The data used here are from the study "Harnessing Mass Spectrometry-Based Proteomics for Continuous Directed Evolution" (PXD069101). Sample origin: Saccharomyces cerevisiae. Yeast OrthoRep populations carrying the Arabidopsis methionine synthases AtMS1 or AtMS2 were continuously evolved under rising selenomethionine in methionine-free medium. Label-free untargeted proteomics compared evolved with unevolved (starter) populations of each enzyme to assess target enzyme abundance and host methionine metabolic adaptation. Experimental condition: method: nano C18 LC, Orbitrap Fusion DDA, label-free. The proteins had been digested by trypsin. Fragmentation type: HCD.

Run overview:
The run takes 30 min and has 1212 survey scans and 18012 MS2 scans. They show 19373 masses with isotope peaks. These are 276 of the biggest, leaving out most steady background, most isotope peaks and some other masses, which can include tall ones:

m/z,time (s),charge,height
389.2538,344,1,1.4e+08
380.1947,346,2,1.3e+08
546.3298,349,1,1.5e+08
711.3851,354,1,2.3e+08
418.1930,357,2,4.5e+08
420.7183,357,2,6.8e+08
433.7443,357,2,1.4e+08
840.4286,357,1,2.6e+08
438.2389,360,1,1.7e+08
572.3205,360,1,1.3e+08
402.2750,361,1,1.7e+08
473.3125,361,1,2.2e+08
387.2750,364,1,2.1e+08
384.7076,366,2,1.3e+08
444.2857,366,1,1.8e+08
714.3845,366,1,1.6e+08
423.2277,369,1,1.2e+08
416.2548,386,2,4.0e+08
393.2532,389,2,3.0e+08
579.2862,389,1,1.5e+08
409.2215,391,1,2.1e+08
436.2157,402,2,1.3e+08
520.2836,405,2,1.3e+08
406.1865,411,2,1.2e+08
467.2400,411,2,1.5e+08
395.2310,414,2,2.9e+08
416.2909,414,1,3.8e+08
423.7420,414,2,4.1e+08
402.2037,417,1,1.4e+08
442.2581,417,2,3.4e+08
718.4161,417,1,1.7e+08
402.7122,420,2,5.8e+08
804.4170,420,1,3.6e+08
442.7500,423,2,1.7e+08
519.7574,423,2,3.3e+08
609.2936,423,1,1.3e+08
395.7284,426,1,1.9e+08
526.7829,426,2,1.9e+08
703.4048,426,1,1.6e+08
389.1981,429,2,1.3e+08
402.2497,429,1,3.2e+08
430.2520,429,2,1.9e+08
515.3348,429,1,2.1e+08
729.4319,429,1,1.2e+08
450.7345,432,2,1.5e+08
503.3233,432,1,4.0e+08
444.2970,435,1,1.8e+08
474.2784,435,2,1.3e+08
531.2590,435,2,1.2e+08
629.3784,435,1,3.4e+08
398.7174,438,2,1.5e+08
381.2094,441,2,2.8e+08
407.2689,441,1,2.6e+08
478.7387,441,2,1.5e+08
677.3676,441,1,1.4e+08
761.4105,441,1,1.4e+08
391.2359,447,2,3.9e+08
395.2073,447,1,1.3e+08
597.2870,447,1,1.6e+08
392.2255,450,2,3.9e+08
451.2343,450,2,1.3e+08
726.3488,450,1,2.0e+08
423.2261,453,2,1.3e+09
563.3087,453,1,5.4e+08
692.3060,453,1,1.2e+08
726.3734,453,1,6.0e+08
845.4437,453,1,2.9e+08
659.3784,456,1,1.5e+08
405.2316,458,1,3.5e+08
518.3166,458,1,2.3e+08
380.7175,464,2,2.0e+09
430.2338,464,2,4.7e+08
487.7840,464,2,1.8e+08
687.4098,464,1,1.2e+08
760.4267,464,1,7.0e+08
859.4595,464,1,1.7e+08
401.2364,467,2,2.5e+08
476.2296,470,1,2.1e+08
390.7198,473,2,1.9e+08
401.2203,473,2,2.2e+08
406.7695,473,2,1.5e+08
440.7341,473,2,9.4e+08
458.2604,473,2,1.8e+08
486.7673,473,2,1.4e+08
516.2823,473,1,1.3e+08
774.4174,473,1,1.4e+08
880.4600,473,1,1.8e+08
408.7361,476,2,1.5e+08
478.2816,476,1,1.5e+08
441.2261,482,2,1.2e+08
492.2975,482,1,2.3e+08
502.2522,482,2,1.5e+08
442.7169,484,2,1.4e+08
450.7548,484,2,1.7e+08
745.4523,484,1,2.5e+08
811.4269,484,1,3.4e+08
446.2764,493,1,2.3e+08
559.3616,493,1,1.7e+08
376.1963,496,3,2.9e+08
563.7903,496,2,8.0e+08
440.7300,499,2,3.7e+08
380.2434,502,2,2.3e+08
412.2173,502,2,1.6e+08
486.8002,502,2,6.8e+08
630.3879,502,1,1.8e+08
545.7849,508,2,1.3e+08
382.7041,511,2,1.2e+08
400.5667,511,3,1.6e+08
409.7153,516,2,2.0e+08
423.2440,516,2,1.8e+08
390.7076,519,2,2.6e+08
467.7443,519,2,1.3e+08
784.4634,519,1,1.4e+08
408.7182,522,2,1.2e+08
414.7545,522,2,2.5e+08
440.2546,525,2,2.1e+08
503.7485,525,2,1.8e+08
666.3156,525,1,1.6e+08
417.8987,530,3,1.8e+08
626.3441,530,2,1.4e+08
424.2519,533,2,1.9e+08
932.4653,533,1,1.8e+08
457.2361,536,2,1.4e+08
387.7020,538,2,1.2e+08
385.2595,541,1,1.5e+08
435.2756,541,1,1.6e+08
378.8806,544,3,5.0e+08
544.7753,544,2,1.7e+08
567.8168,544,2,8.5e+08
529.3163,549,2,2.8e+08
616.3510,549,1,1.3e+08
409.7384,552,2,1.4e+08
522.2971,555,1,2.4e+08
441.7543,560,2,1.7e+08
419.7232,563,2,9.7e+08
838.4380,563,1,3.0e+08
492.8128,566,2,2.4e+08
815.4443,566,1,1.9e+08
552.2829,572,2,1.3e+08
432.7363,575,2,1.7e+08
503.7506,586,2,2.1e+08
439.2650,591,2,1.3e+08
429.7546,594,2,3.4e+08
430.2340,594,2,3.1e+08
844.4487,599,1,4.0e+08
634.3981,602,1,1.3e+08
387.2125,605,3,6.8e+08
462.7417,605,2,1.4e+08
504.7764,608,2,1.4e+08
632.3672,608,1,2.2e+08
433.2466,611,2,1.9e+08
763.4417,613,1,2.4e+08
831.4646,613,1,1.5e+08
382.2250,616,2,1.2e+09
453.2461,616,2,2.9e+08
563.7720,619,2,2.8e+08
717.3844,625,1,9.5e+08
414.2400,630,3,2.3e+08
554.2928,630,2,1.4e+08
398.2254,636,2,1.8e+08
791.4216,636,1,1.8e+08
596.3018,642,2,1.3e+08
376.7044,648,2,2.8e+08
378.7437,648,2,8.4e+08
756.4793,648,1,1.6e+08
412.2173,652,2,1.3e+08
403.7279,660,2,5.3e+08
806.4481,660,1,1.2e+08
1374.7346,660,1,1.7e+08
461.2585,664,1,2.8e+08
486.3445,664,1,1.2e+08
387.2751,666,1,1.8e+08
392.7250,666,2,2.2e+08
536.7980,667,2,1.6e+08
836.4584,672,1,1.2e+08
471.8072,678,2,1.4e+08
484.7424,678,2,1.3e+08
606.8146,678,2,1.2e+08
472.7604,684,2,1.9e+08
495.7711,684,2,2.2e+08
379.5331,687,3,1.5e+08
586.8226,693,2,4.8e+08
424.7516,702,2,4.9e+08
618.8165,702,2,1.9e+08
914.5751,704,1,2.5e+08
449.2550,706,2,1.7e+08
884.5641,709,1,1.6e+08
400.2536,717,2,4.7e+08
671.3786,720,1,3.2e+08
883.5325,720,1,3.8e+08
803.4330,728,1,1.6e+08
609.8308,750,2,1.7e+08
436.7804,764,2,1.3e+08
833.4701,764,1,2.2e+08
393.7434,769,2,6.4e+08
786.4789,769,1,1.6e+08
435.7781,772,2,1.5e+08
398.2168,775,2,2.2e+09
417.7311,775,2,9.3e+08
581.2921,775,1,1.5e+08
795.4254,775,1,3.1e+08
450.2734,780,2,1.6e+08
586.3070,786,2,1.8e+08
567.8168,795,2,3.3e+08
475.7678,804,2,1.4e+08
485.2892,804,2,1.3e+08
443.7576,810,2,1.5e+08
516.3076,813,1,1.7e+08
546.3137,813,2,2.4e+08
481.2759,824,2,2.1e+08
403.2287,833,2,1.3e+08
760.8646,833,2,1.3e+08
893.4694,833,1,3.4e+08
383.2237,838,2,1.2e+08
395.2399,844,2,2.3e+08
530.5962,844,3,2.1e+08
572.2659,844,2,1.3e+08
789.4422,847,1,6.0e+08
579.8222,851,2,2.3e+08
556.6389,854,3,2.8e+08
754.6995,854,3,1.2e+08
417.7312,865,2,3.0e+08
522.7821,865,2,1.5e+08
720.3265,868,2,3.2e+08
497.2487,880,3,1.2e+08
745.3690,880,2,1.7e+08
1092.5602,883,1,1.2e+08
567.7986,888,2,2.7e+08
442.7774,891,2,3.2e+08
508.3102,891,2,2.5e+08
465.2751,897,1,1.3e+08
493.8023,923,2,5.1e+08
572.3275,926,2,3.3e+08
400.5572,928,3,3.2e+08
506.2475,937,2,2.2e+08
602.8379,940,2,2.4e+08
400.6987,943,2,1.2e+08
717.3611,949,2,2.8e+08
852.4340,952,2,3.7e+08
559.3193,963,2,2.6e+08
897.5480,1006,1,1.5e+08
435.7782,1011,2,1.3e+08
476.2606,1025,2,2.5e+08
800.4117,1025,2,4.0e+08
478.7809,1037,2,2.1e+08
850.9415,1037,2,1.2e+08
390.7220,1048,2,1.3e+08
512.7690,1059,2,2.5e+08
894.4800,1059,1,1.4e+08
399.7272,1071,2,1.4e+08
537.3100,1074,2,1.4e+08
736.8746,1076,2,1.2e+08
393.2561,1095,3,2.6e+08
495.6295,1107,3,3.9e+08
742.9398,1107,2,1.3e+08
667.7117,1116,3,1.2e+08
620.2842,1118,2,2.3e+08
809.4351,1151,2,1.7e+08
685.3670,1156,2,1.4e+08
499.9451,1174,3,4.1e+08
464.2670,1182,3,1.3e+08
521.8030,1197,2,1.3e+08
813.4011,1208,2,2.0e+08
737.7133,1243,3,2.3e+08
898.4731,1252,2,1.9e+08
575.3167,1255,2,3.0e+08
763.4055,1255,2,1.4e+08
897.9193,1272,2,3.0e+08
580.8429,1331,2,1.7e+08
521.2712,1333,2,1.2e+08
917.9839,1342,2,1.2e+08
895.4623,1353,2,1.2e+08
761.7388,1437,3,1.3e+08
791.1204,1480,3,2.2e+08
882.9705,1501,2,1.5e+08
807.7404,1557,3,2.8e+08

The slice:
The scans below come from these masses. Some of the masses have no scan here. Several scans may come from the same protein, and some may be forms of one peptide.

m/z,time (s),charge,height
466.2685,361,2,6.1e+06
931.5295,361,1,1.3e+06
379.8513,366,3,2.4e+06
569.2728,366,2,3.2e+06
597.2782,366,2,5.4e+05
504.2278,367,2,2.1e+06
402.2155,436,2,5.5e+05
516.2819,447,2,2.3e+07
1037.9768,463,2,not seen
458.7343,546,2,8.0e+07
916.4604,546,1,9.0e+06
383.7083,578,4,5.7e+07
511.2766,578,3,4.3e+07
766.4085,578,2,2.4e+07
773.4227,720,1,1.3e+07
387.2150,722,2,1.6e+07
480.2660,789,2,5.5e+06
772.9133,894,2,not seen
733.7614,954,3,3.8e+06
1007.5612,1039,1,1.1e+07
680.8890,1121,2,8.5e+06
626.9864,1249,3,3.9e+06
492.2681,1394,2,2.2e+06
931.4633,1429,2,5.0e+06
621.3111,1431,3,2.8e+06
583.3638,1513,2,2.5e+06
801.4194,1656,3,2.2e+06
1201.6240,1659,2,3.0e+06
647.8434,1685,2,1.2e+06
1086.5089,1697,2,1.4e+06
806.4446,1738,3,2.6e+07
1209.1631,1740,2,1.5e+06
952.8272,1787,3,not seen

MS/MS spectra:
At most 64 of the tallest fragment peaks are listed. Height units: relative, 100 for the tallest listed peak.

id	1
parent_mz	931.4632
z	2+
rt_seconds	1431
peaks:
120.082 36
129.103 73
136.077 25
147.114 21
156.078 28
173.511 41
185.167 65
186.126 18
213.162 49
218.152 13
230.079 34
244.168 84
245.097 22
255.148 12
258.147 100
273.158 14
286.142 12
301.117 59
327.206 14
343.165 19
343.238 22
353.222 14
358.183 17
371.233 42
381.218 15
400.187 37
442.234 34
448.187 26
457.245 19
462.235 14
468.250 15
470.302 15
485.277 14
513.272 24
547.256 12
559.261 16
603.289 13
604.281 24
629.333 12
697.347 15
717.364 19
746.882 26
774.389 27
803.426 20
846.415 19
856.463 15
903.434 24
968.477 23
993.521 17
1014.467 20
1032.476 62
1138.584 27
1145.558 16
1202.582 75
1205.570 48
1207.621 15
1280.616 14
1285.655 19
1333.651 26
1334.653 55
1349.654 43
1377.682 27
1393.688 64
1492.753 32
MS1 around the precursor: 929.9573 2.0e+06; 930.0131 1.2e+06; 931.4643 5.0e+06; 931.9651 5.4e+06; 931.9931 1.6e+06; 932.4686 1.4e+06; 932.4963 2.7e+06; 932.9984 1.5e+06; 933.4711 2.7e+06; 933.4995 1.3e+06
Assignments:
| m/z | ion |
|---|---|
| 147.114 | y1 |
| 244.168 | y2 |
| 343.238 | y3 |
| 1280.616 | y10 |
| 1377.682 | y11 |
| 846.415 | b8 |
| 129.103 | y1-H2O |
| 120.082 | immonium F |
| 136.077 | immonium Y |
Best match: (-17.03)-QTSGKPTYSFEYFVPK
Probability correct: 0.90
From: Methylenetetrahydrofolate reductase 2 (MET13, P53128)

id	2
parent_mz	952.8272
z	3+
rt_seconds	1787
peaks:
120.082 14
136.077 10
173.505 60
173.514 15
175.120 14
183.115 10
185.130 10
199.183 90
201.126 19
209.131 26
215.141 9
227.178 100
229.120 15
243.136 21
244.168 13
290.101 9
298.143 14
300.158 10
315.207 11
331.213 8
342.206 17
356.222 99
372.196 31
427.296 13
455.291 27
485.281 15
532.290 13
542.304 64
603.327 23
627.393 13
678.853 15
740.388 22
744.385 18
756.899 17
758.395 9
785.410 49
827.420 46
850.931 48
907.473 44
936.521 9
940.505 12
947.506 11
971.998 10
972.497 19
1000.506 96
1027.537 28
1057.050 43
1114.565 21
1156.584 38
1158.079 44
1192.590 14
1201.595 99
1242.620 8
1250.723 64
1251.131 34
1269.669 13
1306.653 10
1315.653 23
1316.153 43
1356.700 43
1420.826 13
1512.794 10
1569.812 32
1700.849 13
Assignments:
| m/z | ion |
|---|---|
| 175.120 | y1 |
| 331.213 | y3 |
| 532.290 | y5 |
| 603.327 | y6 |
| 740.388 | y7 |
| 827.420 | y8 |
| 940.505 | y9 |
| 1027.537 | y10 |
| 1156.584 | y11 |
| 1269.669 | y12 |
| 1356.700 | y13 |
| 678.853 | y13++ |
| 1512.794 | y15 |
| 756.899 | y15++ |
| 1569.812 | y16 |
| 785.410 | y16++ |
| 1700.849 | y17 |
| 850.931 | y17++ |
| 907.473 | y18++ |
| 971.998 | y19++ |
| 1000.506 | y20++ |
| 1057.050 | y21++ |
| 1114.565 | y22++ |
| 1158.079 | y23++ |
| 1201.595 | y24++ |
| 1251.131 | y25++ |
| 1315.653 | y26++ |
| 227.178 | b2 |
| 356.222 | b3 |
| 455.291 | b4 |
| 744.385 | b7 |
| 1192.590 | y24-H2O++ |
| 1242.620 | y25-NH3++ |
| 1306.653 | y26-H2O++ |
| 199.183 | a2 |
| 427.296 | a4 |
| 183.115 | internal SI-H2O |
| 201.126 | internal SI |
| 215.141 | internal LE-CO |
| 229.120 | internal EV |
| 243.136 | internal LE |
| 290.101 | internal SSD |
| 300.158 | internal LGE |
| 342.206 | internal LEV |
| 972.497 | y19++ iso1 |
| 1316.153 | y26++ iso1 |
Best match: LLEVSSDLGELMGGVSIESISHASNGVR
Probability correct: 0.99
From: Pyridoxal 5'-phosphate synthase subunit SNZ1 (SNZ1, Q03148)

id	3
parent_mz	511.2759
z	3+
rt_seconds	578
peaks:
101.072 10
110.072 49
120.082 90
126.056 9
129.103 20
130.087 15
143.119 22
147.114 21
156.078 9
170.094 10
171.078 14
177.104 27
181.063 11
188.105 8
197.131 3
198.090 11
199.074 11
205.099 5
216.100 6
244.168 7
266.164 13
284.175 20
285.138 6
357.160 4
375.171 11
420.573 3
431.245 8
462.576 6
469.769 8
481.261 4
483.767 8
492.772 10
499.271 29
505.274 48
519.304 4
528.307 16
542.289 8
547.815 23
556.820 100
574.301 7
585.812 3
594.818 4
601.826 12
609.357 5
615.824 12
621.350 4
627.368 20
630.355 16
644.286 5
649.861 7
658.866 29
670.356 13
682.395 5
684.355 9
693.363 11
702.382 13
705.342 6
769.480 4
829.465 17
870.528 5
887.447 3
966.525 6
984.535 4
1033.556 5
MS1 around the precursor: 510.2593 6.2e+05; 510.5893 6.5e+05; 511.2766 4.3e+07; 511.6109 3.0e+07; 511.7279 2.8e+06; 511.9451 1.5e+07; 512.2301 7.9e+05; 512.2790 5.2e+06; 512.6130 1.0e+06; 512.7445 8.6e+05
Assignments:
| m/z | ion |
|---|---|
| 147.114 | y1 |
| 284.175 | y2 |
| 431.245 | y3 |
| 627.368 | y5 |
| 769.480 | y6 |
| 870.528 | y7 |
| 528.307 | y9++ |
| 556.820 | y10++ |
| 630.355 | y11++ |
| 420.573 | y11+++ |
| 658.866 | y12++ |
| 702.382 | y13++ |
| 216.100 | b2 |
| 693.363 | b13++ |
| 129.103 | y1-H2O |
| 130.087 | y1-NH3 |
| 266.164 | y2-H2O |
| 519.304 | y9-H2O++ |
| 547.815 | y10-H2O++ |
| 621.350 | y11-H2O++ |
| 649.861 | y12-H2O++ |
| 198.090 | b2-H2O |
| 199.074 | b2-NH3 |
| 644.286 | b7-H2O |
| 887.447 | b9-H2O |
| 542.289 | b11-H2O++ |
| 615.824 | b12-H2O++ |
| 684.355 | b13-H2O++ |
| 101.072 | a1 |
| 188.105 | a2 |
| 505.274 | p-H2O+++ |
| 177.104 | internal GF-CO |
| 197.131 | internal PV |
| 205.099 | internal GF |
| 244.168 | internal TK(+14.02) |
| 285.138 | internal FH |
| 481.261 | internal PVFH |
| 110.072 | immonium H |
| 120.082 | immonium F |
Best match: QSGFGGQTK(+14.02)PVFHK
Probability correct: 0.90
From: Large ribosomal subunit protein eL42A (RPL42A, P0CX27)

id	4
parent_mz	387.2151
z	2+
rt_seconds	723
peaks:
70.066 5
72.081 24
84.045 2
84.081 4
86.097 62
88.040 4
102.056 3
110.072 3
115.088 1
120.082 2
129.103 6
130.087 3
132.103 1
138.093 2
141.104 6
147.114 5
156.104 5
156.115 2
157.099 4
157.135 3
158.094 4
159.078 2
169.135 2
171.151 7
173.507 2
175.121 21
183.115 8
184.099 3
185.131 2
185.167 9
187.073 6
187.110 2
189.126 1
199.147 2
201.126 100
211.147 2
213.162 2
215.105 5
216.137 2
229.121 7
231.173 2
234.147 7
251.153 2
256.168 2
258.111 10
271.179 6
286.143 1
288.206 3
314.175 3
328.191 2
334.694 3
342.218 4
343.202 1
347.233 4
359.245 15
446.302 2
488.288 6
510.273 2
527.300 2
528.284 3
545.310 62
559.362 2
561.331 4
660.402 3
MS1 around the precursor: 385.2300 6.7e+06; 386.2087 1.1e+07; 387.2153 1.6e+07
Assignments:
| m/z | ion |
|---|---|
| 175.121 | y1 |
| 288.206 | y2 |
| 359.245 | y3 |
| 488.288 | y4 |
| 545.310 | y5 |
| 229.121 | b2 |
| 286.143 | b3 |
| 158.094 | y1-NH3 |
| 271.179 | y2-NH3 |
| 342.218 | y3-NH3 |
| 527.300 | y5-H2O |
| 528.284 | y5-NH3 |
| 88.040 | a1 |
| 201.126 | a2 |
| 157.135 | internal AL-CO |
| 159.078 | internal GE-CO |
| 185.131 | internal AL |
| 187.073 | internal GE |
| 258.111 | internal GEA |
| 314.175 | internal EAL |
| 84.045 | immonium E-H2O |
| 86.097 | immonium L/I |
| 102.056 | immonium E |
Best match: DLGEALR
Probability correct: 0.98
From: Pyridoxal 5'-phosphate synthase subunit SNZ1 (SNZ1, Q03148) (or a close relative)

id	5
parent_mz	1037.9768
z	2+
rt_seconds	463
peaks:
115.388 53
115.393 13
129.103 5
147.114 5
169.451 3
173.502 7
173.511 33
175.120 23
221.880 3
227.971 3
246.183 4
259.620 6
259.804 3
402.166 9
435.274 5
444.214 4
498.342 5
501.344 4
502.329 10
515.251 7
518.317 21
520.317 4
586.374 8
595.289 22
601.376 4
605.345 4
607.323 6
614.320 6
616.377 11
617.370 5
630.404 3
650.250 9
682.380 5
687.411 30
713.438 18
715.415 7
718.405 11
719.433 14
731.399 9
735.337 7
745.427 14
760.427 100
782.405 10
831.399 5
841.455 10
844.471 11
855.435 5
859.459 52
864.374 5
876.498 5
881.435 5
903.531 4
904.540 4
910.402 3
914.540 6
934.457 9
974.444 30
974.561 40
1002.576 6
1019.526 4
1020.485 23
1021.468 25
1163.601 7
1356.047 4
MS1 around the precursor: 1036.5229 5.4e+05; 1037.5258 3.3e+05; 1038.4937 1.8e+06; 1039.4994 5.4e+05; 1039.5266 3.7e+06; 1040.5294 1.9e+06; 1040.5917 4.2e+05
Assignments: none made
Best match: no confident match

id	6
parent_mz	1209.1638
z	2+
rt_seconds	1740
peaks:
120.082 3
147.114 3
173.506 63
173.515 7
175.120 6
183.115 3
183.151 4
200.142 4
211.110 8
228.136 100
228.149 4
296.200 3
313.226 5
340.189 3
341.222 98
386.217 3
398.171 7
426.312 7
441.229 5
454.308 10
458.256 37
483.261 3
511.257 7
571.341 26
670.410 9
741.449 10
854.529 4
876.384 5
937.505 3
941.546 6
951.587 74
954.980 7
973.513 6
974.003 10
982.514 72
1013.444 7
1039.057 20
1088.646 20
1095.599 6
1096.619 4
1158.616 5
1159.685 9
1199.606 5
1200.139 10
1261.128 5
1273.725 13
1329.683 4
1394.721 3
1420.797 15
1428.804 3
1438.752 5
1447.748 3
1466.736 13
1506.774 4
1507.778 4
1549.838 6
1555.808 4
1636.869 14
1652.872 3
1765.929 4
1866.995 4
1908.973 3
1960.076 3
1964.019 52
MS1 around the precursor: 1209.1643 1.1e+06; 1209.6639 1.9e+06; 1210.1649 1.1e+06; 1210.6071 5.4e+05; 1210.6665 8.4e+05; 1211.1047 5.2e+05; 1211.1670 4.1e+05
Assignments:
| m/z | ion |
|---|---|
| 175.120 | y1 |
| 458.256 | y3 |
| 571.341 | y4 |
| 670.410 | y5 |
| 741.449 | y6 |
| 854.529 | y7 |
| 951.587 | y8 |
| 1088.646 | y9 |
| 1159.685 | y10 |
| 1273.725 | y11 |
| 1420.797 | y12 |
| 1549.838 | y13 |
| 1636.869 | y14 |
| 1765.929 | y15 |
| 1964.019 | y17 |
| 982.514 | y17++ |
| 1039.057 | y18++ |
| 1095.599 | y19++ |
| 228.136 | b2 |
| 341.222 | b3 |
| 454.308 | b4 |
| 1329.683 | b12 |
| 1466.736 | b13 |
| 1960.076 | b18 |
| 441.229 | y3-NH3 |
| 973.513 | y17-H2O++ |
| 974.003 | y17-NH3++ |
| 211.110 | b2-NH3 |
| 200.142 | a2 |
| 313.226 | a3 |
| 426.312 | a4 |
| 1438.752 | a13 |
| 120.082 | immonium F |
Best match: LNILPTESEFNAHPLAVLPWR
Probability correct: 0.99
From: Methylenetetrahydrofolate reductase 2 (MET13, P53128)

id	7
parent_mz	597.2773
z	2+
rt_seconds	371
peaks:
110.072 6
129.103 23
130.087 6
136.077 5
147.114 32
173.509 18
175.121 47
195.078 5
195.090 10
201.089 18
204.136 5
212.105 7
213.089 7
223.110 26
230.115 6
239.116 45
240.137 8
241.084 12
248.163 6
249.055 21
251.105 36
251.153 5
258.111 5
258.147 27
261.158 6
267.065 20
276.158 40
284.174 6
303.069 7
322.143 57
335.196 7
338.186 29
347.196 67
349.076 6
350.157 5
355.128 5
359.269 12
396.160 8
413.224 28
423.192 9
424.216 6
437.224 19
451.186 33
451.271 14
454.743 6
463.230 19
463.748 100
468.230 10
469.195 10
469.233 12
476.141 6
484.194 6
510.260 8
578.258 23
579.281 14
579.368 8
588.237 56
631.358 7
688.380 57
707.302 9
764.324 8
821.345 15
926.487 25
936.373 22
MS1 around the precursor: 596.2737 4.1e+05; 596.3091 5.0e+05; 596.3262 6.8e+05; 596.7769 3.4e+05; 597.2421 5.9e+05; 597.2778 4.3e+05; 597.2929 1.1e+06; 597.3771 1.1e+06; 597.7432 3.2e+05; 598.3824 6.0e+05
Assignments: none made
Best match: no reliable match

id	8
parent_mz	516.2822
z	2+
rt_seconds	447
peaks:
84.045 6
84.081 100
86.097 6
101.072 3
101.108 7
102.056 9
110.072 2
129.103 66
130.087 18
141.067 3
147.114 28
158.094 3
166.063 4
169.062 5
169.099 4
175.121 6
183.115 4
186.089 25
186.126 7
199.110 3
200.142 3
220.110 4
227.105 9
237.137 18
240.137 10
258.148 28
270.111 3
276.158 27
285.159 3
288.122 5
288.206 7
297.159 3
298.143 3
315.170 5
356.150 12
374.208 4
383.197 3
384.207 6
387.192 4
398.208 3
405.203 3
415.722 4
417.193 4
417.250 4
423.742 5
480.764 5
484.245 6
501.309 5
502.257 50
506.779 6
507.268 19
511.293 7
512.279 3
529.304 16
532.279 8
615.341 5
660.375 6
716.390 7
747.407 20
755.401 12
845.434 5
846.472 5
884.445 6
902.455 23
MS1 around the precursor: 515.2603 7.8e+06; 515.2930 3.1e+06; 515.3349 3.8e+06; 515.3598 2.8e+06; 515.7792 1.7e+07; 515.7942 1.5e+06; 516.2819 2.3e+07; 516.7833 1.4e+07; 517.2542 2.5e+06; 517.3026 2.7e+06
Assignments:
| m/z | ion |
|---|---|
| 175.121 | y1 |
| 288.206 | y2 |
| 417.250 | y3 |
| 532.279 | y4 |
| 660.375 | y5 |
| 747.407 | y6 |
| 374.208 | y6++ |
| 846.472 | y7 |
| 423.742 | y7++ |
| 480.764 | y8++ |
| 186.089 | b2 |
| 285.159 | b3 |
| 169.062 | b2-NH3 |
| 158.094 | a2 |
| 84.045 | immonium E-H2O |
| 84.081 | immonium K-NH3 |
| 86.097 | immonium L/I |
| 101.108 | immonium K |
| 102.056 | immonium E |
Best match: ANVSKDELR
Probability correct: 0.99
From: Small ribosomal subunit protein eS24A (RPS24A, P0CX31)
Probable co-eluting peptide: KGETLPEEK (2+), giving y1 147.114, b2 186.126, y2 276.158, b3 315.170, y3 405.203, y4 502.257, b5 529.304, y5 615.341, y6 716.390, b7 755.401, y7 845.434, b8 884.445, y8 902.455

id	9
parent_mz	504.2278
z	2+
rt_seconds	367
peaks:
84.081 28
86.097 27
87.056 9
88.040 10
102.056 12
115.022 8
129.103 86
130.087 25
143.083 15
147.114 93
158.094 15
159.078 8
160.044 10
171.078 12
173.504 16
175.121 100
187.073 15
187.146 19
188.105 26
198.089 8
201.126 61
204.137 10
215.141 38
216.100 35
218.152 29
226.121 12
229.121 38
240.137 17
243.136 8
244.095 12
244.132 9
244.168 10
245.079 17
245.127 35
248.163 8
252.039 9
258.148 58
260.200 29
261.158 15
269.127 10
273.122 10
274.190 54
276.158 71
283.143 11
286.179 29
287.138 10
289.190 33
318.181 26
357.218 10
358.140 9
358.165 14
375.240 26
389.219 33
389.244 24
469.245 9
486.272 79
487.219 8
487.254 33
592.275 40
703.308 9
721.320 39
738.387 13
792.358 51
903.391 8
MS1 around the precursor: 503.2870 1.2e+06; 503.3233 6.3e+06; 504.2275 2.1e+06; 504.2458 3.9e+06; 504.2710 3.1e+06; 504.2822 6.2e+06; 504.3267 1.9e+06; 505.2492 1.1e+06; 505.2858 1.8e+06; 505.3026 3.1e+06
Assignments:
| m/z | ion |
|---|---|
| 175.121 | y1 |
| 592.275 | y5 |
| 721.320 | y6 |
| 792.358 | y7 |
| 216.100 | b2 |
| 287.138 | b3 |
| 158.094 | y1-NH3 |
| 273.122 | y2-NH3 |
| 703.308 | y6-H2O |
| 198.089 | b2-H2O |
| 269.127 | b3-H2O |
| 87.056 | a1 |
| 188.105 | a2 |
| 88.040 | immonium D |
| 102.056 | immonium E |
Best match: NTAESTNDR
Probability correct: 0.99
From: Endosomal protein P24B (EMP24, P32803)

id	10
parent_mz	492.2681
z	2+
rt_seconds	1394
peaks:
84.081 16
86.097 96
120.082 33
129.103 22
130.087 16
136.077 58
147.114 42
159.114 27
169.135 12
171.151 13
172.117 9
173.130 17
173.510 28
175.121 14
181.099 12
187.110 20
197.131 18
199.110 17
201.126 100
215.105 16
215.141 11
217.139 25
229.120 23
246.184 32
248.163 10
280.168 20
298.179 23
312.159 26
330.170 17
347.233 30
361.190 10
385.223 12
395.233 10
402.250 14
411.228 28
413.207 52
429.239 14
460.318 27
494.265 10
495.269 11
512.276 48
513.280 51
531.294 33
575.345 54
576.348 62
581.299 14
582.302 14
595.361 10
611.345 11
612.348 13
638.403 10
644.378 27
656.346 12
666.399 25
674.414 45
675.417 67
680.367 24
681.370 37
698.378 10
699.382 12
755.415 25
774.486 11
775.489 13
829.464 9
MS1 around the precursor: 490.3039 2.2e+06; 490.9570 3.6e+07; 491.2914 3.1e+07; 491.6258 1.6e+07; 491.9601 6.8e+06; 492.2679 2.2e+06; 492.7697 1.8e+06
Assignments:
| m/z | ion |
|---|---|
| 147.114 | y1 |
| 248.163 | y2 |
| 395.233 | y3 |
| 656.346 | y5 |
| 755.415 | y6 |
| 229.120 | b2 |
| 129.103 | y1-H2O |
| 130.087 | y1-NH3 |
| 201.126 | a2 |
| 361.190 | internal VNF |
| 84.081 | immonium K-NH3 |
| 86.097 | immonium L/I |
| 120.082 | immonium F |
Best match: DIVNFFTK
Probability correct: 0.99
From: Fructose-2,6-bisphosphatase (FBP26, P32604)

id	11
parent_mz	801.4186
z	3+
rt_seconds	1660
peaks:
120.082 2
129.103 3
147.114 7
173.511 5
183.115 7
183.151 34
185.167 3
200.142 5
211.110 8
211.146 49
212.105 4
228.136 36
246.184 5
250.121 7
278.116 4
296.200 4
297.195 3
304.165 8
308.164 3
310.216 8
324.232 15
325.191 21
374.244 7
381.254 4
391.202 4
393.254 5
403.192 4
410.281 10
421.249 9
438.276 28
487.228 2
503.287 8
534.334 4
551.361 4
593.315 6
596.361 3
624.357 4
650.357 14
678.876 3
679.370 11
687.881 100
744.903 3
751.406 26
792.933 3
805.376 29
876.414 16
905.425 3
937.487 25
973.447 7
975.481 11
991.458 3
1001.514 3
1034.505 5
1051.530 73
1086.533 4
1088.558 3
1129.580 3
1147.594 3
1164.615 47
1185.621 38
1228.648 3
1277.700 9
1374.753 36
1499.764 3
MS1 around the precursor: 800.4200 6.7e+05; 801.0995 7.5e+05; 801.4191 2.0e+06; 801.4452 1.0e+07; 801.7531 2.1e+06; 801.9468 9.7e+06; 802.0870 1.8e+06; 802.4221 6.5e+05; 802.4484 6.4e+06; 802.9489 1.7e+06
Assignments:
| m/z | ion |
|---|---|
| 304.165 | y2 |
| 805.376 | y7 |
| 403.192 | y7++ |
| 876.414 | y8 |
| 975.481 | y9 |
| 1185.621 | y11 |
| 593.315 | y11++ |
| 278.116 | b2 |
| 391.202 | b3 |
| 991.458 | b9 |
| 973.447 | b9-H2O |
| 1086.533 | b10-H2O |
| 250.121 | a2 |
Best match: NYINDNGLSLIPLVAPSTTDER
Probability correct: 0.90
From: Tryptophan synthase (TRP5, P00931)
Probable co-eluting peptide: INPLINWTFEQVK (2+), giving y1 147.114, b2 228.136, y2 246.184, b3 325.191, y3 374.244, b4 438.276, y4 503.287, b5 551.361, y5 650.357, y6 751.406, y7 937.487, y8 1051.530, y9 1164.615, b10 1228.648, y10 1277.700, y11 1374.753

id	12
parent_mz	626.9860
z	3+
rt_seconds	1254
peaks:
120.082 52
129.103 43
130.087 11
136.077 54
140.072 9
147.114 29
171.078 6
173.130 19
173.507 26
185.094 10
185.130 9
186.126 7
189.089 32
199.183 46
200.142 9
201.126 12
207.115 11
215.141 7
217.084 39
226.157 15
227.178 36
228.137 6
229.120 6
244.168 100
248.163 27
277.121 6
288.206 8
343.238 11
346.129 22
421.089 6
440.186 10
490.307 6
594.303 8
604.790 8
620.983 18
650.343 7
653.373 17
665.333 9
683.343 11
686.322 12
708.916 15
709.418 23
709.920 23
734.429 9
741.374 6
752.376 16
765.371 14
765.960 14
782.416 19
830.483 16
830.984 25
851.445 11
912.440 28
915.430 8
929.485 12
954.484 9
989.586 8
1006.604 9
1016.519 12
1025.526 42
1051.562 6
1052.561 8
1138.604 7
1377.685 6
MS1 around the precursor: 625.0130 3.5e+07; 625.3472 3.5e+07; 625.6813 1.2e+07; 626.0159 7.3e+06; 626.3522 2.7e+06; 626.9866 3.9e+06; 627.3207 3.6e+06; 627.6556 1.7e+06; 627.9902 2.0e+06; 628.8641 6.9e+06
Against scan 1, the neutral mass is about 17.02 Da heavier. Shared peaks include that scan's y1, y2, y3 and y11.
Assignments:
| m/z | ion |
|---|---|
| 147.114 | y1 |
| 244.168 | y2 |
| 343.238 | y3 |
| 490.307 | y4 |
| 653.373 | y5 |
| 782.416 | y6 |
| 929.485 | y7 |
| 1016.519 | y8 |
| 1377.685 | y11 |
| 129.103 | y1-H2O |
| 130.087 | y1-NH3 |
| 226.157 | y2-H2O |
| 683.343 | b7-NH3 |
| 604.790 | b11-H2O++ |
| 686.322 | b12-H2O++ |
| 620.983 | p-H2O+++ |
| 440.186 | internal FEY |
| 120.082 | immonium F |
| 136.077 | immonium Y |
Best match: QTSGKPTYSFEYFVPK
Probability correct: 0.99
From: Methylenetetrahydrofolate reductase 2 (MET13, P53128)

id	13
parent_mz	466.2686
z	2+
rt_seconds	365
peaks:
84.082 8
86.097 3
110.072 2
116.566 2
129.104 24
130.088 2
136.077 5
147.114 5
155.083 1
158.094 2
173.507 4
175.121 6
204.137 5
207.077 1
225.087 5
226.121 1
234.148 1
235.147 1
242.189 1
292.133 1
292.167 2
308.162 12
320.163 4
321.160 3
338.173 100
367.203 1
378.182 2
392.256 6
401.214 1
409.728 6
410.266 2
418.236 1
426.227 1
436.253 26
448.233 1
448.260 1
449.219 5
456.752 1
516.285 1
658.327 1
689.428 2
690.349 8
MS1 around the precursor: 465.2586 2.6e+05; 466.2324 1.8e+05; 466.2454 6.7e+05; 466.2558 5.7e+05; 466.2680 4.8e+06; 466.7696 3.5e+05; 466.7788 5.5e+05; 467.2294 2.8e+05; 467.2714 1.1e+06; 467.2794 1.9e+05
Assignments:
| m/z | ion |
|---|---|
| 147.114 | y1 |
| 234.148 | y2 |
| 690.349 | y8 |
| 409.728 | y9++ |
| 242.189 | b2 |
| 129.104 | y1-H2O |
| 130.088 | y1-NH3 |
| 308.162 | y7-H2O++ |
| 401.214 | y9-NH3++ |
| 84.082 | immonium K-NH3 |
| 86.097 | immonium L/I |
Best match: IKGGAEAASK
Probability correct: 0.90
From: Cystathionine gamma-lyase (CYS3, P31373)

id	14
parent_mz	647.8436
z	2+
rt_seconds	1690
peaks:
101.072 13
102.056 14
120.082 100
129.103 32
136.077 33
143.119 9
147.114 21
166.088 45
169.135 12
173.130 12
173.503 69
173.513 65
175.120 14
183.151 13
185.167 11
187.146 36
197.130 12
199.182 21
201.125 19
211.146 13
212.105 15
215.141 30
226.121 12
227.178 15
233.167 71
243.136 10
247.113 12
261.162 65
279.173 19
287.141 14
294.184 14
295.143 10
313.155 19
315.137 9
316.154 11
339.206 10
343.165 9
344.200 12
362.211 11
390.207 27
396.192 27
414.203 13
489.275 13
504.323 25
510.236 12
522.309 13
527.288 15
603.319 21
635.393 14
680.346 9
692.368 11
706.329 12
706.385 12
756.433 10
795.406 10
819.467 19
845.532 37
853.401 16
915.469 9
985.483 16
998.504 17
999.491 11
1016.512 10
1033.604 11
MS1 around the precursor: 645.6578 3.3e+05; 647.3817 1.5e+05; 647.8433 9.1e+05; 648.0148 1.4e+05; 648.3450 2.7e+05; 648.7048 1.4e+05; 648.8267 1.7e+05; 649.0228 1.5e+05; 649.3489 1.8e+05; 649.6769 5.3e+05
Assignments:
| m/z | ion |
|---|---|
| 166.088 | y1 |
| 279.173 | y2 |
| 692.368 | y6 |
| 261.162 | b2 |
| 390.207 | b3 |
| 489.275 | b4 |
| 603.319 | b5 |
| 915.469 | b8 |
| 1016.512 | b9 |
| 998.504 | b9-H2O |
| 999.491 | b9-NH3 |
| 233.167 | a2 |
| 362.211 | a3 |
| 295.143 | internal PSQ-H2O |
| 313.155 | internal PSQ |
| 343.165 | internal EVN |
| 414.203 | internal PSQT |
| 527.288 | internal PSQTL |
| 101.072 | immonium Q |
| 102.056 | immonium E |
| 120.082 | immonium F |
Best match: LFEVNPSQTLF
Probability correct: 0.99
From: Signal recognition particle subunit SRP21 (SRP21, P32342)

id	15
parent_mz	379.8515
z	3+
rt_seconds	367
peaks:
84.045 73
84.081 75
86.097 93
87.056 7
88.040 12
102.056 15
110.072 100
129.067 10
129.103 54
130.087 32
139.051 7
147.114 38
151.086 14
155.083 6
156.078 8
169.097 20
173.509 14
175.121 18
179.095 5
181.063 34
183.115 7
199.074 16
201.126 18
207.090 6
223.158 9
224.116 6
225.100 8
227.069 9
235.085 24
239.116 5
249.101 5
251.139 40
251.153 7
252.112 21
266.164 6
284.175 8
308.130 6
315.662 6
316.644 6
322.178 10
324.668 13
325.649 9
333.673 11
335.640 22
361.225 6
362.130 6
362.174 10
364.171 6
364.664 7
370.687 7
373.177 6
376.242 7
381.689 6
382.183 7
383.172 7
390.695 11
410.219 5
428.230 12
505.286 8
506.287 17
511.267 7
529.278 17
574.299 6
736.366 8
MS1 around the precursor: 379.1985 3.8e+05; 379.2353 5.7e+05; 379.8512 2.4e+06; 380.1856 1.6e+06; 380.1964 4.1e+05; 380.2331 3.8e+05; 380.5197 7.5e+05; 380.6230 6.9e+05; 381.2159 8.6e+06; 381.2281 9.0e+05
Assignments:
| m/z | ion |
|---|---|
| 147.114 | y1 |
| 284.175 | y2 |
| 428.230 | y4 |
| 529.278 | y5 |
| 333.673 | y6++ |
| 390.695 | y7++ |
| 129.103 | y1-H2O |
| 130.087 | y1-NH3 |
| 266.164 | y2-H2O |
| 410.219 | y4-H2O |
| 511.267 | y5-H2O |
| 324.668 | y6-H2O++ |
| 381.689 | y7-H2O++ |
| 382.183 | y7-NH3++ |
| 227.069 | b2-H2O |
| 102.056 | a1 |
| 383.172 | internal HTGS |
| 84.045 | immonium E-H2O |
| 84.081 | immonium K-NH3 |
| 86.097 | immonium L/I |
| 87.056 | immonium N |
| 88.040 | immonium D |
| 110.072 | immonium H |
Best match: EDLNHTGSHK
Probability correct: 0.99
From: Tryptophan synthase (TRP5, P00931)

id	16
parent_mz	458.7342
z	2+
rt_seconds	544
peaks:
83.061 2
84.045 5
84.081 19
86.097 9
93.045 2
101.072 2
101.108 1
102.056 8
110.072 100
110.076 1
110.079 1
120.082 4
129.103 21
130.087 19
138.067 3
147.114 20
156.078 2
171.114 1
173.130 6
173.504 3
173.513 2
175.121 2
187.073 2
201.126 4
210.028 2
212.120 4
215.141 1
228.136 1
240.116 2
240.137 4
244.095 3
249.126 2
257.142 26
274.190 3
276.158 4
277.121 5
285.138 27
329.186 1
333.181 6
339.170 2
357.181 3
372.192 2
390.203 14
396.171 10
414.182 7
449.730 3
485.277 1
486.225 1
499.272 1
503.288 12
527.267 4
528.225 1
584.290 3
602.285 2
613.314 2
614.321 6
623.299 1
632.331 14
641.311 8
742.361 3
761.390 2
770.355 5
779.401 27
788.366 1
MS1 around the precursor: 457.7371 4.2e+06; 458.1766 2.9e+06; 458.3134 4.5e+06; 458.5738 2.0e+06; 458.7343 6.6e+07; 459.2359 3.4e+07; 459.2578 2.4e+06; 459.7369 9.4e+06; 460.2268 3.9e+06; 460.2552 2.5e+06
Assignments:
| m/z | ion |
|---|---|
| 147.114 | y1 |
| 276.158 | y2 |
| 333.181 | y3 |
| 390.203 | y4 |
| 503.288 | y5 |
| 632.331 | y6 |
| 779.401 | y7 |
| 285.138 | b2 |
| 414.182 | b3 |
| 527.267 | b4 |
| 584.290 | b5 |
| 641.311 | b6 |
| 770.355 | b7 |
| 129.103 | y1-H2O |
| 130.087 | y1-NH3 |
| 372.192 | y4-H2O |
| 485.277 | y5-H2O |
| 614.321 | y6-H2O |
| 761.390 | y7-H2O |
| 396.171 | b3-H2O |
| 623.299 | b6-H2O |
| 257.142 | a2 |
| 499.272 | a4 |
| 613.314 | a6 |
| 742.361 | a7 |
| 449.730 | p-H2O++ |
| 171.114 | internal LG |
| 187.073 | internal GE |
| 228.136 | internal LGG |
| 244.095 | internal GGE |
| 249.126 | internal FE-CO |
| 277.121 | internal FE |
| 357.181 | internal ELGG |
| 84.045 | immonium E-H2O |
| 84.081 | immonium K-NH3 |
| 86.097 | immonium L/I |
| 101.108 | immonium K |
| 102.056 | immonium E |
| 110.072 | immonium H |
| 120.082 | immonium F |
Best match: HFELGGEK
Probability correct: 0.99
From: Large ribosomal subunit protein eL42A (RPL42A, P0CX27)

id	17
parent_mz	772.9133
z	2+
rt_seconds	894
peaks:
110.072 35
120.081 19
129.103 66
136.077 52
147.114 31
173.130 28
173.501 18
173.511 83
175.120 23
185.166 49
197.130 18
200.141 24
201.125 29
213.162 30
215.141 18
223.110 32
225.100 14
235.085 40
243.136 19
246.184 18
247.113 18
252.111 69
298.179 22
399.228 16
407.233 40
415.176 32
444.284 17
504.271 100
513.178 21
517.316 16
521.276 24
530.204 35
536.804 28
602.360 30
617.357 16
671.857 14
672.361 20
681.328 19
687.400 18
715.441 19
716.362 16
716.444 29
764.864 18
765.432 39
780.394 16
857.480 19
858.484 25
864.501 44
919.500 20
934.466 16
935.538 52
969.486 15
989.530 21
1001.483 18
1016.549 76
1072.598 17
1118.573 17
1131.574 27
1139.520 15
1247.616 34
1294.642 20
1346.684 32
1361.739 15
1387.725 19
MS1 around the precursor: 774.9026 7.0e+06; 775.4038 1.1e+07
Assignments:
| m/z | ion |
|---|---|
| 175.120 | y1 |
| 765.432 | y7 |
| 864.501 | y8 |
| 935.538 | y9 |
| 1072.598 | y10 |
| 536.804 | y10++ |
| 243.136 | b2 |
| 681.328 | b6 |
| 780.394 | b7 |
| 215.141 | a2 |
| 110.072 | immonium H |
| 136.077 | immonium Y |
Best match: LEETHAVYLVASGR
Probability correct: 0.99
From: Aspartate aminotransferase, cytoplasmic (AAT2, P23542)

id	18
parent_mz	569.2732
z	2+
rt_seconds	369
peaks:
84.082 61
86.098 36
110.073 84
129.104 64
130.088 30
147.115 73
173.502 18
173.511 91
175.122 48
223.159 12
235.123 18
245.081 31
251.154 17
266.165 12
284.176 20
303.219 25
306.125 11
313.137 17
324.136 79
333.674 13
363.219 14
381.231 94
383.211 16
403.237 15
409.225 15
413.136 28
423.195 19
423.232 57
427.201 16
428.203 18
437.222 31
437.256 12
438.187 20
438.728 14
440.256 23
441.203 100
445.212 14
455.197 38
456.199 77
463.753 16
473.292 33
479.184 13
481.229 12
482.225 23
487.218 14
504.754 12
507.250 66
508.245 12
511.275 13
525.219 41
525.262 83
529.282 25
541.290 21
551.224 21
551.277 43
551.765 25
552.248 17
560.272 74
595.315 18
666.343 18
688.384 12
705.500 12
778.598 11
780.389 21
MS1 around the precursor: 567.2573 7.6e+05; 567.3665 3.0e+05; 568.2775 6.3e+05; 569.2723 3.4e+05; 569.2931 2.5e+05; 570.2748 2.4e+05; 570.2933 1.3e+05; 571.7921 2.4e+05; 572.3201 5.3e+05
Same neutral mass as scan 15, at another charge and at about the same time. The peaks in common include that scan's y1, y2, y5 and y6++.
Assignments:
| m/z | ion |
|---|---|
| 147.115 | y1 |
| 284.176 | y2 |
| 529.282 | y5 |
| 666.343 | y6 |
| 333.674 | y6++ |
| 780.389 | y7 |
| 504.754 | y9++ |
| 245.081 | b2 |
| 129.104 | y1-H2O |
| 130.088 | y1-NH3 |
| 266.165 | y2-H2O |
| 511.275 | y5-H2O |
| 438.728 | y8-NH3++ |
| 487.218 | b9-H2O++ |
| 560.272 | p-H2O++ |
| 84.082 | immonium K-NH3 |
| 86.098 | immonium L/I |
| 110.073 | immonium H |
Best match: EDLNHTGSHK
Probability correct: 0.99
From: Tryptophan synthase (TRP5, P00931)

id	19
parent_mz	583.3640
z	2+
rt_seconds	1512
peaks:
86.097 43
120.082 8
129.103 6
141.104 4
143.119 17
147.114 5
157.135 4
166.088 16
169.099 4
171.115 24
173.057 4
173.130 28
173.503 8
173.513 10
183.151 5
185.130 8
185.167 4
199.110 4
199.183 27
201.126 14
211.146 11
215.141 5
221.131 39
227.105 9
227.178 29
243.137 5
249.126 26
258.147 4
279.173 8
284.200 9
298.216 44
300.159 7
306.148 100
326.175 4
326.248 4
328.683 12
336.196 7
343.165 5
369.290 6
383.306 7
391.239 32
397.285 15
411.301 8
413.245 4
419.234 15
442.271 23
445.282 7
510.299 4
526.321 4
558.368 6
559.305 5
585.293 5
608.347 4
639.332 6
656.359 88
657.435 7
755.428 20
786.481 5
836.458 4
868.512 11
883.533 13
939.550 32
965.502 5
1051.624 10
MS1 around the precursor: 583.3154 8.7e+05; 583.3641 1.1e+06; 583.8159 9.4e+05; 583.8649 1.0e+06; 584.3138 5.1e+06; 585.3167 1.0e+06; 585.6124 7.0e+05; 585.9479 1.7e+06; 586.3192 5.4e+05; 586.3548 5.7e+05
Assignments:
| m/z | ion |
|---|---|
| 559.305 | y4 |
| 656.359 | y5 |
| 328.683 | y5++ |
| 755.428 | y6 |
| 868.512 | y7 |
| 939.550 | y8 |
| 227.178 | b2 |
| 298.216 | b3 |
| 411.301 | b4 |
| 639.332 | y5-NH3 |
| 199.183 | a2 |
| 383.306 | a4 |
| 284.200 | internal ALV |
| 397.285 | internal LALV |
| 86.097 | immonium L/I |
Best match: ILALVPPWTR
Probability correct: 0.99
From: Elongator complex protein 3 (ELP3, Q02908)

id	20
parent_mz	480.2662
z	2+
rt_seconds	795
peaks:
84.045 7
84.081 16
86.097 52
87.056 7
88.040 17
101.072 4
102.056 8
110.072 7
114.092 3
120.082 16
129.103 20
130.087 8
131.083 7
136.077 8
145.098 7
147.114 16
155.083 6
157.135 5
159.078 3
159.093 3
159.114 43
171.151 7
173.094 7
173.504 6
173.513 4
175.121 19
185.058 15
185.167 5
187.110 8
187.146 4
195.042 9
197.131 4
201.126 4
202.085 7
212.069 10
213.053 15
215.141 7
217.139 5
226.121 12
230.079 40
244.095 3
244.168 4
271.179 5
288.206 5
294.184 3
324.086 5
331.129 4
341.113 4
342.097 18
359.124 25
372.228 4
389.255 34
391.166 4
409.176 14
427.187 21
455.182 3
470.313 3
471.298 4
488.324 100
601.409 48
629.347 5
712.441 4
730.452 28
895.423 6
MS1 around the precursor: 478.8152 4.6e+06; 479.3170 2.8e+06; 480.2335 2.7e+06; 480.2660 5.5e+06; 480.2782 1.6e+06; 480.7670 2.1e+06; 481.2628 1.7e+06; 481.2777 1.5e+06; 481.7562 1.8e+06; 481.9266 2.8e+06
Assignments:
| m/z | ion |
|---|---|
| 175.121 | y1 |
| 288.206 | y2 |
| 389.255 | y3 |
| 488.324 | y4 |
| 601.409 | y5 |
| 730.452 | y6 |
| 230.079 | b2 |
| 359.124 | b3 |
| 271.179 | y2-NH3 |
| 372.228 | y3-NH3 |
| 470.313 | y4-H2O |
| 471.298 | y4-NH3 |
| 712.441 | y6-H2O |
| 212.069 | b2-H2O |
| 213.053 | b2-NH3 |
| 341.113 | b3-H2O |
| 342.097 | b3-NH3 |
| 455.182 | b4-NH3 |
| 88.040 | a1 |
| 202.085 | a2 |
| 331.129 | a3 |
| 187.146 | internal TI-CO |
| 197.131 | internal TI-H2O |
| 201.126 | internal VT |
| 215.141 | internal TI |
| 244.095 | internal NE |
| 84.045 | immonium E-H2O |
| 86.097 | immonium L/I |
| 87.056 | immonium N |
| 102.056 | immonium E |
Best match: DNEIVTIR
Probability correct: 0.99
From: Protein SCP160 (SCP160, P06105)

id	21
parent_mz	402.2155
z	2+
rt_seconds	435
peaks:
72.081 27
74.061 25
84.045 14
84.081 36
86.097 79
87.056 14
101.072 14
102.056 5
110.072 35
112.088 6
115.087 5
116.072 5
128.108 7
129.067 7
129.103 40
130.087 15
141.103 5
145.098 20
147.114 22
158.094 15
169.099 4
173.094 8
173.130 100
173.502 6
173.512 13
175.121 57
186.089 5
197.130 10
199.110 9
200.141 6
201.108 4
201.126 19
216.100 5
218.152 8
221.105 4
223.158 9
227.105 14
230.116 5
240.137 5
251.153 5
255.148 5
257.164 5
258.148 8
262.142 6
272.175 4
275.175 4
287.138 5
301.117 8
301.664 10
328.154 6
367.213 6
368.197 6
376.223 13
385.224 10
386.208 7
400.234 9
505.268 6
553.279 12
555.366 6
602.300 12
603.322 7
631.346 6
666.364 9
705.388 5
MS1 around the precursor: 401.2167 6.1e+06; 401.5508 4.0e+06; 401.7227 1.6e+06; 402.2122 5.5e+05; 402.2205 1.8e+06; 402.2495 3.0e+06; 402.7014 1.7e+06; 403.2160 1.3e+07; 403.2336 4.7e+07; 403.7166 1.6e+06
Assignments: none made
Best match: unknown

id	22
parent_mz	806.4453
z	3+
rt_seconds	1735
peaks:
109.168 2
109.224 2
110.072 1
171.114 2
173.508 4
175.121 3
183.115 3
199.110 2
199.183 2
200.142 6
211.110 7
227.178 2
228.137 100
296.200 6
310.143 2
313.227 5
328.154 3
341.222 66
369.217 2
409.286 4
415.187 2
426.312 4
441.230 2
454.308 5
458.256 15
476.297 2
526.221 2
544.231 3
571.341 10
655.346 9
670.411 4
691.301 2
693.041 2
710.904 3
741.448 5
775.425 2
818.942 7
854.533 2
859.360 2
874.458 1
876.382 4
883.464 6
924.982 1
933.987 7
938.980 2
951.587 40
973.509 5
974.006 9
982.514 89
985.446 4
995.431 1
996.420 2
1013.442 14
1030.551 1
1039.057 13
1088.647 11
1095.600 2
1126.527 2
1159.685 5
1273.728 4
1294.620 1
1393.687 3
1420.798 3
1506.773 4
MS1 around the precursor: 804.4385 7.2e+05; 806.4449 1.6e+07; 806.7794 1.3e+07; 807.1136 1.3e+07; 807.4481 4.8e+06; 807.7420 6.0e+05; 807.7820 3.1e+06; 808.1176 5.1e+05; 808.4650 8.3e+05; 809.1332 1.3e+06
The same neutral mass as scan 6, in a different charge state and at about the same time. The peaks in common include scan 6's y8, y9, y10, y11, y12, y17++, y18++ and y19++.
Assignments:
| m/z | ion |
|---|---|
| 175.121 | y1 |
| 458.256 | y3 |
| 571.341 | y4 |
| 670.411 | y5 |
| 741.448 | y6 |
| 854.533 | y7 |
| 951.587 | y8 |
| 476.297 | y8++ |
| 1088.647 | y9 |
| 1159.685 | y10 |
| 1273.728 | y11 |
| 1420.798 | y12 |
| 710.904 | y12++ |
| 775.425 | y13++ |
| 818.942 | y14++ |
| 883.464 | y15++ |
| 933.987 | y16++ |
| 982.514 | y17++ |
| 1039.057 | y18++ |
| 693.041 | y18+++ |
| 1095.600 | y19++ |
| 228.137 | b2 |
| 341.222 | b3 |
| 454.308 | b4 |
| 874.458 | b16++ |
| 441.230 | y3-NH3 |
| 924.982 | y16-H2O++ |
| 973.509 | y17-H2O++ |
| 974.006 | y17-NH3++ |
| 1030.551 | y18-NH3++ |
| 211.110 | b2-NH3 |
| 200.142 | a2 |
| 313.227 | a3 |
| 426.312 | a4 |
| 171.114 | internal AV |
| 199.110 | internal PT |
| 199.183 | internal IL-CO |
| 227.178 | internal IL |
| 310.143 | internal PTE-H2O |
| 328.154 | internal PTE |
| 415.187 | internal PTES |
| 544.231 | internal PTESE |
| 691.301 | internal PTESEF |
| 110.072 | immonium H |
Best match: LNILPTESEFNAHPLAVLPWR
Probability correct: 0.99
From: Methylenetetrahydrofolate reductase 2 (MET13, P53128)

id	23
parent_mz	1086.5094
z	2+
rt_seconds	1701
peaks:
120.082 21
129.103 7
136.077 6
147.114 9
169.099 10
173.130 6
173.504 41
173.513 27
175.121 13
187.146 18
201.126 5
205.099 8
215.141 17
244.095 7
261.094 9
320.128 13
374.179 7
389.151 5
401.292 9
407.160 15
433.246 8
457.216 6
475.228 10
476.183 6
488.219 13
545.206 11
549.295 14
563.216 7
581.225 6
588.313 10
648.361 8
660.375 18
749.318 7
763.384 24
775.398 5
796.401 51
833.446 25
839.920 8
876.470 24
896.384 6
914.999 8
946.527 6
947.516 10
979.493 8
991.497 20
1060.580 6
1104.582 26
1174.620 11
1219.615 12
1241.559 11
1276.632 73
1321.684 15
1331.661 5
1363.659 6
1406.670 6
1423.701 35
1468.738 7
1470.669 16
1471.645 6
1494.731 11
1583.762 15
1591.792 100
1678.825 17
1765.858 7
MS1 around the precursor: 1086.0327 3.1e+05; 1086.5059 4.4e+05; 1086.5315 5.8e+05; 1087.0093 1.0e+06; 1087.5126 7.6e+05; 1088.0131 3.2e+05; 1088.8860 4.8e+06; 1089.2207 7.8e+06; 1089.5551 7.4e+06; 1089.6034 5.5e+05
Assignments:
| m/z | ion |
|---|---|
| 175.121 | y1 |
| 401.292 | y3 |
| 660.375 | y6 |
| 763.384 | y7 |
| 876.470 | y8 |
| 991.497 | y9 |
| 1104.582 | y10 |
| 1219.615 | y11 |
| 1276.632 | y12 |
| 1423.701 | y13 |
| 1494.731 | y14 |
| 1591.792 | y15 |
| 796.401 | y15++ |
| 1678.825 | y16 |
| 839.920 | y16++ |
| 1765.858 | y17 |
| 205.099 | b2 |
| 320.128 | b3 |
| 407.160 | b4 |
| 581.225 | b6 |
| 749.318 | b8 |
| 896.384 | b9 |
| 1406.670 | y13-NH3 |
| 389.151 | b4-H2O |
| 476.183 | b5-H2O |
| 563.216 | b6-H2O |
| 169.099 | internal PA |
| 488.219 | internal PAFGD |
| 120.082 | immonium F |
Best match: FGDSSSPAFGDLDLCGSDLIR
Probability correct: 0.99
From: Methylenetetrahydrofolate reductase 2 (MET13, P53128)

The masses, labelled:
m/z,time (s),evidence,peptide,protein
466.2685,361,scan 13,IKGGAEAASK,CYS3
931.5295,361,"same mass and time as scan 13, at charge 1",IKGGAEAASK,CYS3
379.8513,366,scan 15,EDLNHTGSHK,TRP5
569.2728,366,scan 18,EDLNHTGSHK,TRP5
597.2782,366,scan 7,unknown,-
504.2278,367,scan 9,NTAESTNDR,EMP24
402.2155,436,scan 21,unknown,-
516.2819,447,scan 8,ANVSKDELR,RPS24A
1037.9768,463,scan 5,unknown,-
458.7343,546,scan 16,HFELGGEK,RPL42A
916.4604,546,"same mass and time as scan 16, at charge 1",HFELGGEK,RPL42A
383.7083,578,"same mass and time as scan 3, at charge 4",QSGFGGQTK(+14.02)PVFHK,RPL42A
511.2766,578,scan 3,QSGFGGQTK(+14.02)PVFHK,RPL42A
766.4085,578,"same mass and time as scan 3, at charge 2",QSGFGGQTK(+14.02)PVFHK,RPL42A
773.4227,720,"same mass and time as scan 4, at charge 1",DLGEALR,SNZ1 (or a close relative)
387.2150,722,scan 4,DLGEALR,SNZ1 (or a close relative)
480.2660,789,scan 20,DNEIVTIR,SCP160
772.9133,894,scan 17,LEETHAVYLVASGR,AAT2
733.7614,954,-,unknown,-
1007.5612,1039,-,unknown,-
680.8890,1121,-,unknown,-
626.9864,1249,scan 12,QTSGKPTYSFEYFVPK,MET13
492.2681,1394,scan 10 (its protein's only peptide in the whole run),DIVNFFTK,FBP26 (rests on one peptide)
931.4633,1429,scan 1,(-17.03)-QTSGKPTYSFEYFVPK,MET13
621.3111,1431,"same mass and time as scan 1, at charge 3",(-17.03)-QTSGKPTYSFEYFVPK,MET13
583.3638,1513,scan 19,ILALVPPWTR,ELP3
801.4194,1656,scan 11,NYINDNGLSLIPLVAPSTTDER,TRP5
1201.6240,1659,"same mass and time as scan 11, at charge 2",NYINDNGLSLIPLVAPSTTDER,TRP5
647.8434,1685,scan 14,LFEVNPSQTLF,SRP21
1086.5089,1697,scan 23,FGDSSSPAFGDLDLCGSDLIR,MET13
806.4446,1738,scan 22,LNILPTESEFNAHPLAVLPWR,MET13
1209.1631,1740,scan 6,LNILPTESEFNAHPLAVLPWR,MET13
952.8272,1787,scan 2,LLEVSSDLGELMGGVSIESISHASNGVR,SNZ1

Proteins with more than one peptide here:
- Scans 1, 6, 12, 22 and 23: 3 peptides of Methylenetetrahydrofolate reductase 2 (MET13, P53128). These scans cover residues 12-27, 297-317 and 358-378 of its 600 residues.
- Scans 2 and 4: 2 peptides of Pyridoxal 5'-phosphate synthase subunit SNZ1 (SNZ1, Q03148). These scans cover residues 130-136 and 264-291 of its 297 residues. 1 of the peptides could also come from a close relative.
- Scans 3 and 16: 2 peptides of Large ribosomal subunit protein eL42A (RPL42A, P0CX27). These scans cover residues 47-60 and 90-97 of its 106 residues.
- Scans 11, 15 and 18: 2 peptides of Tryptophan synthase (TRP5, P00931). These scans cover residues 142-163 and 375-384 of its 707 residues.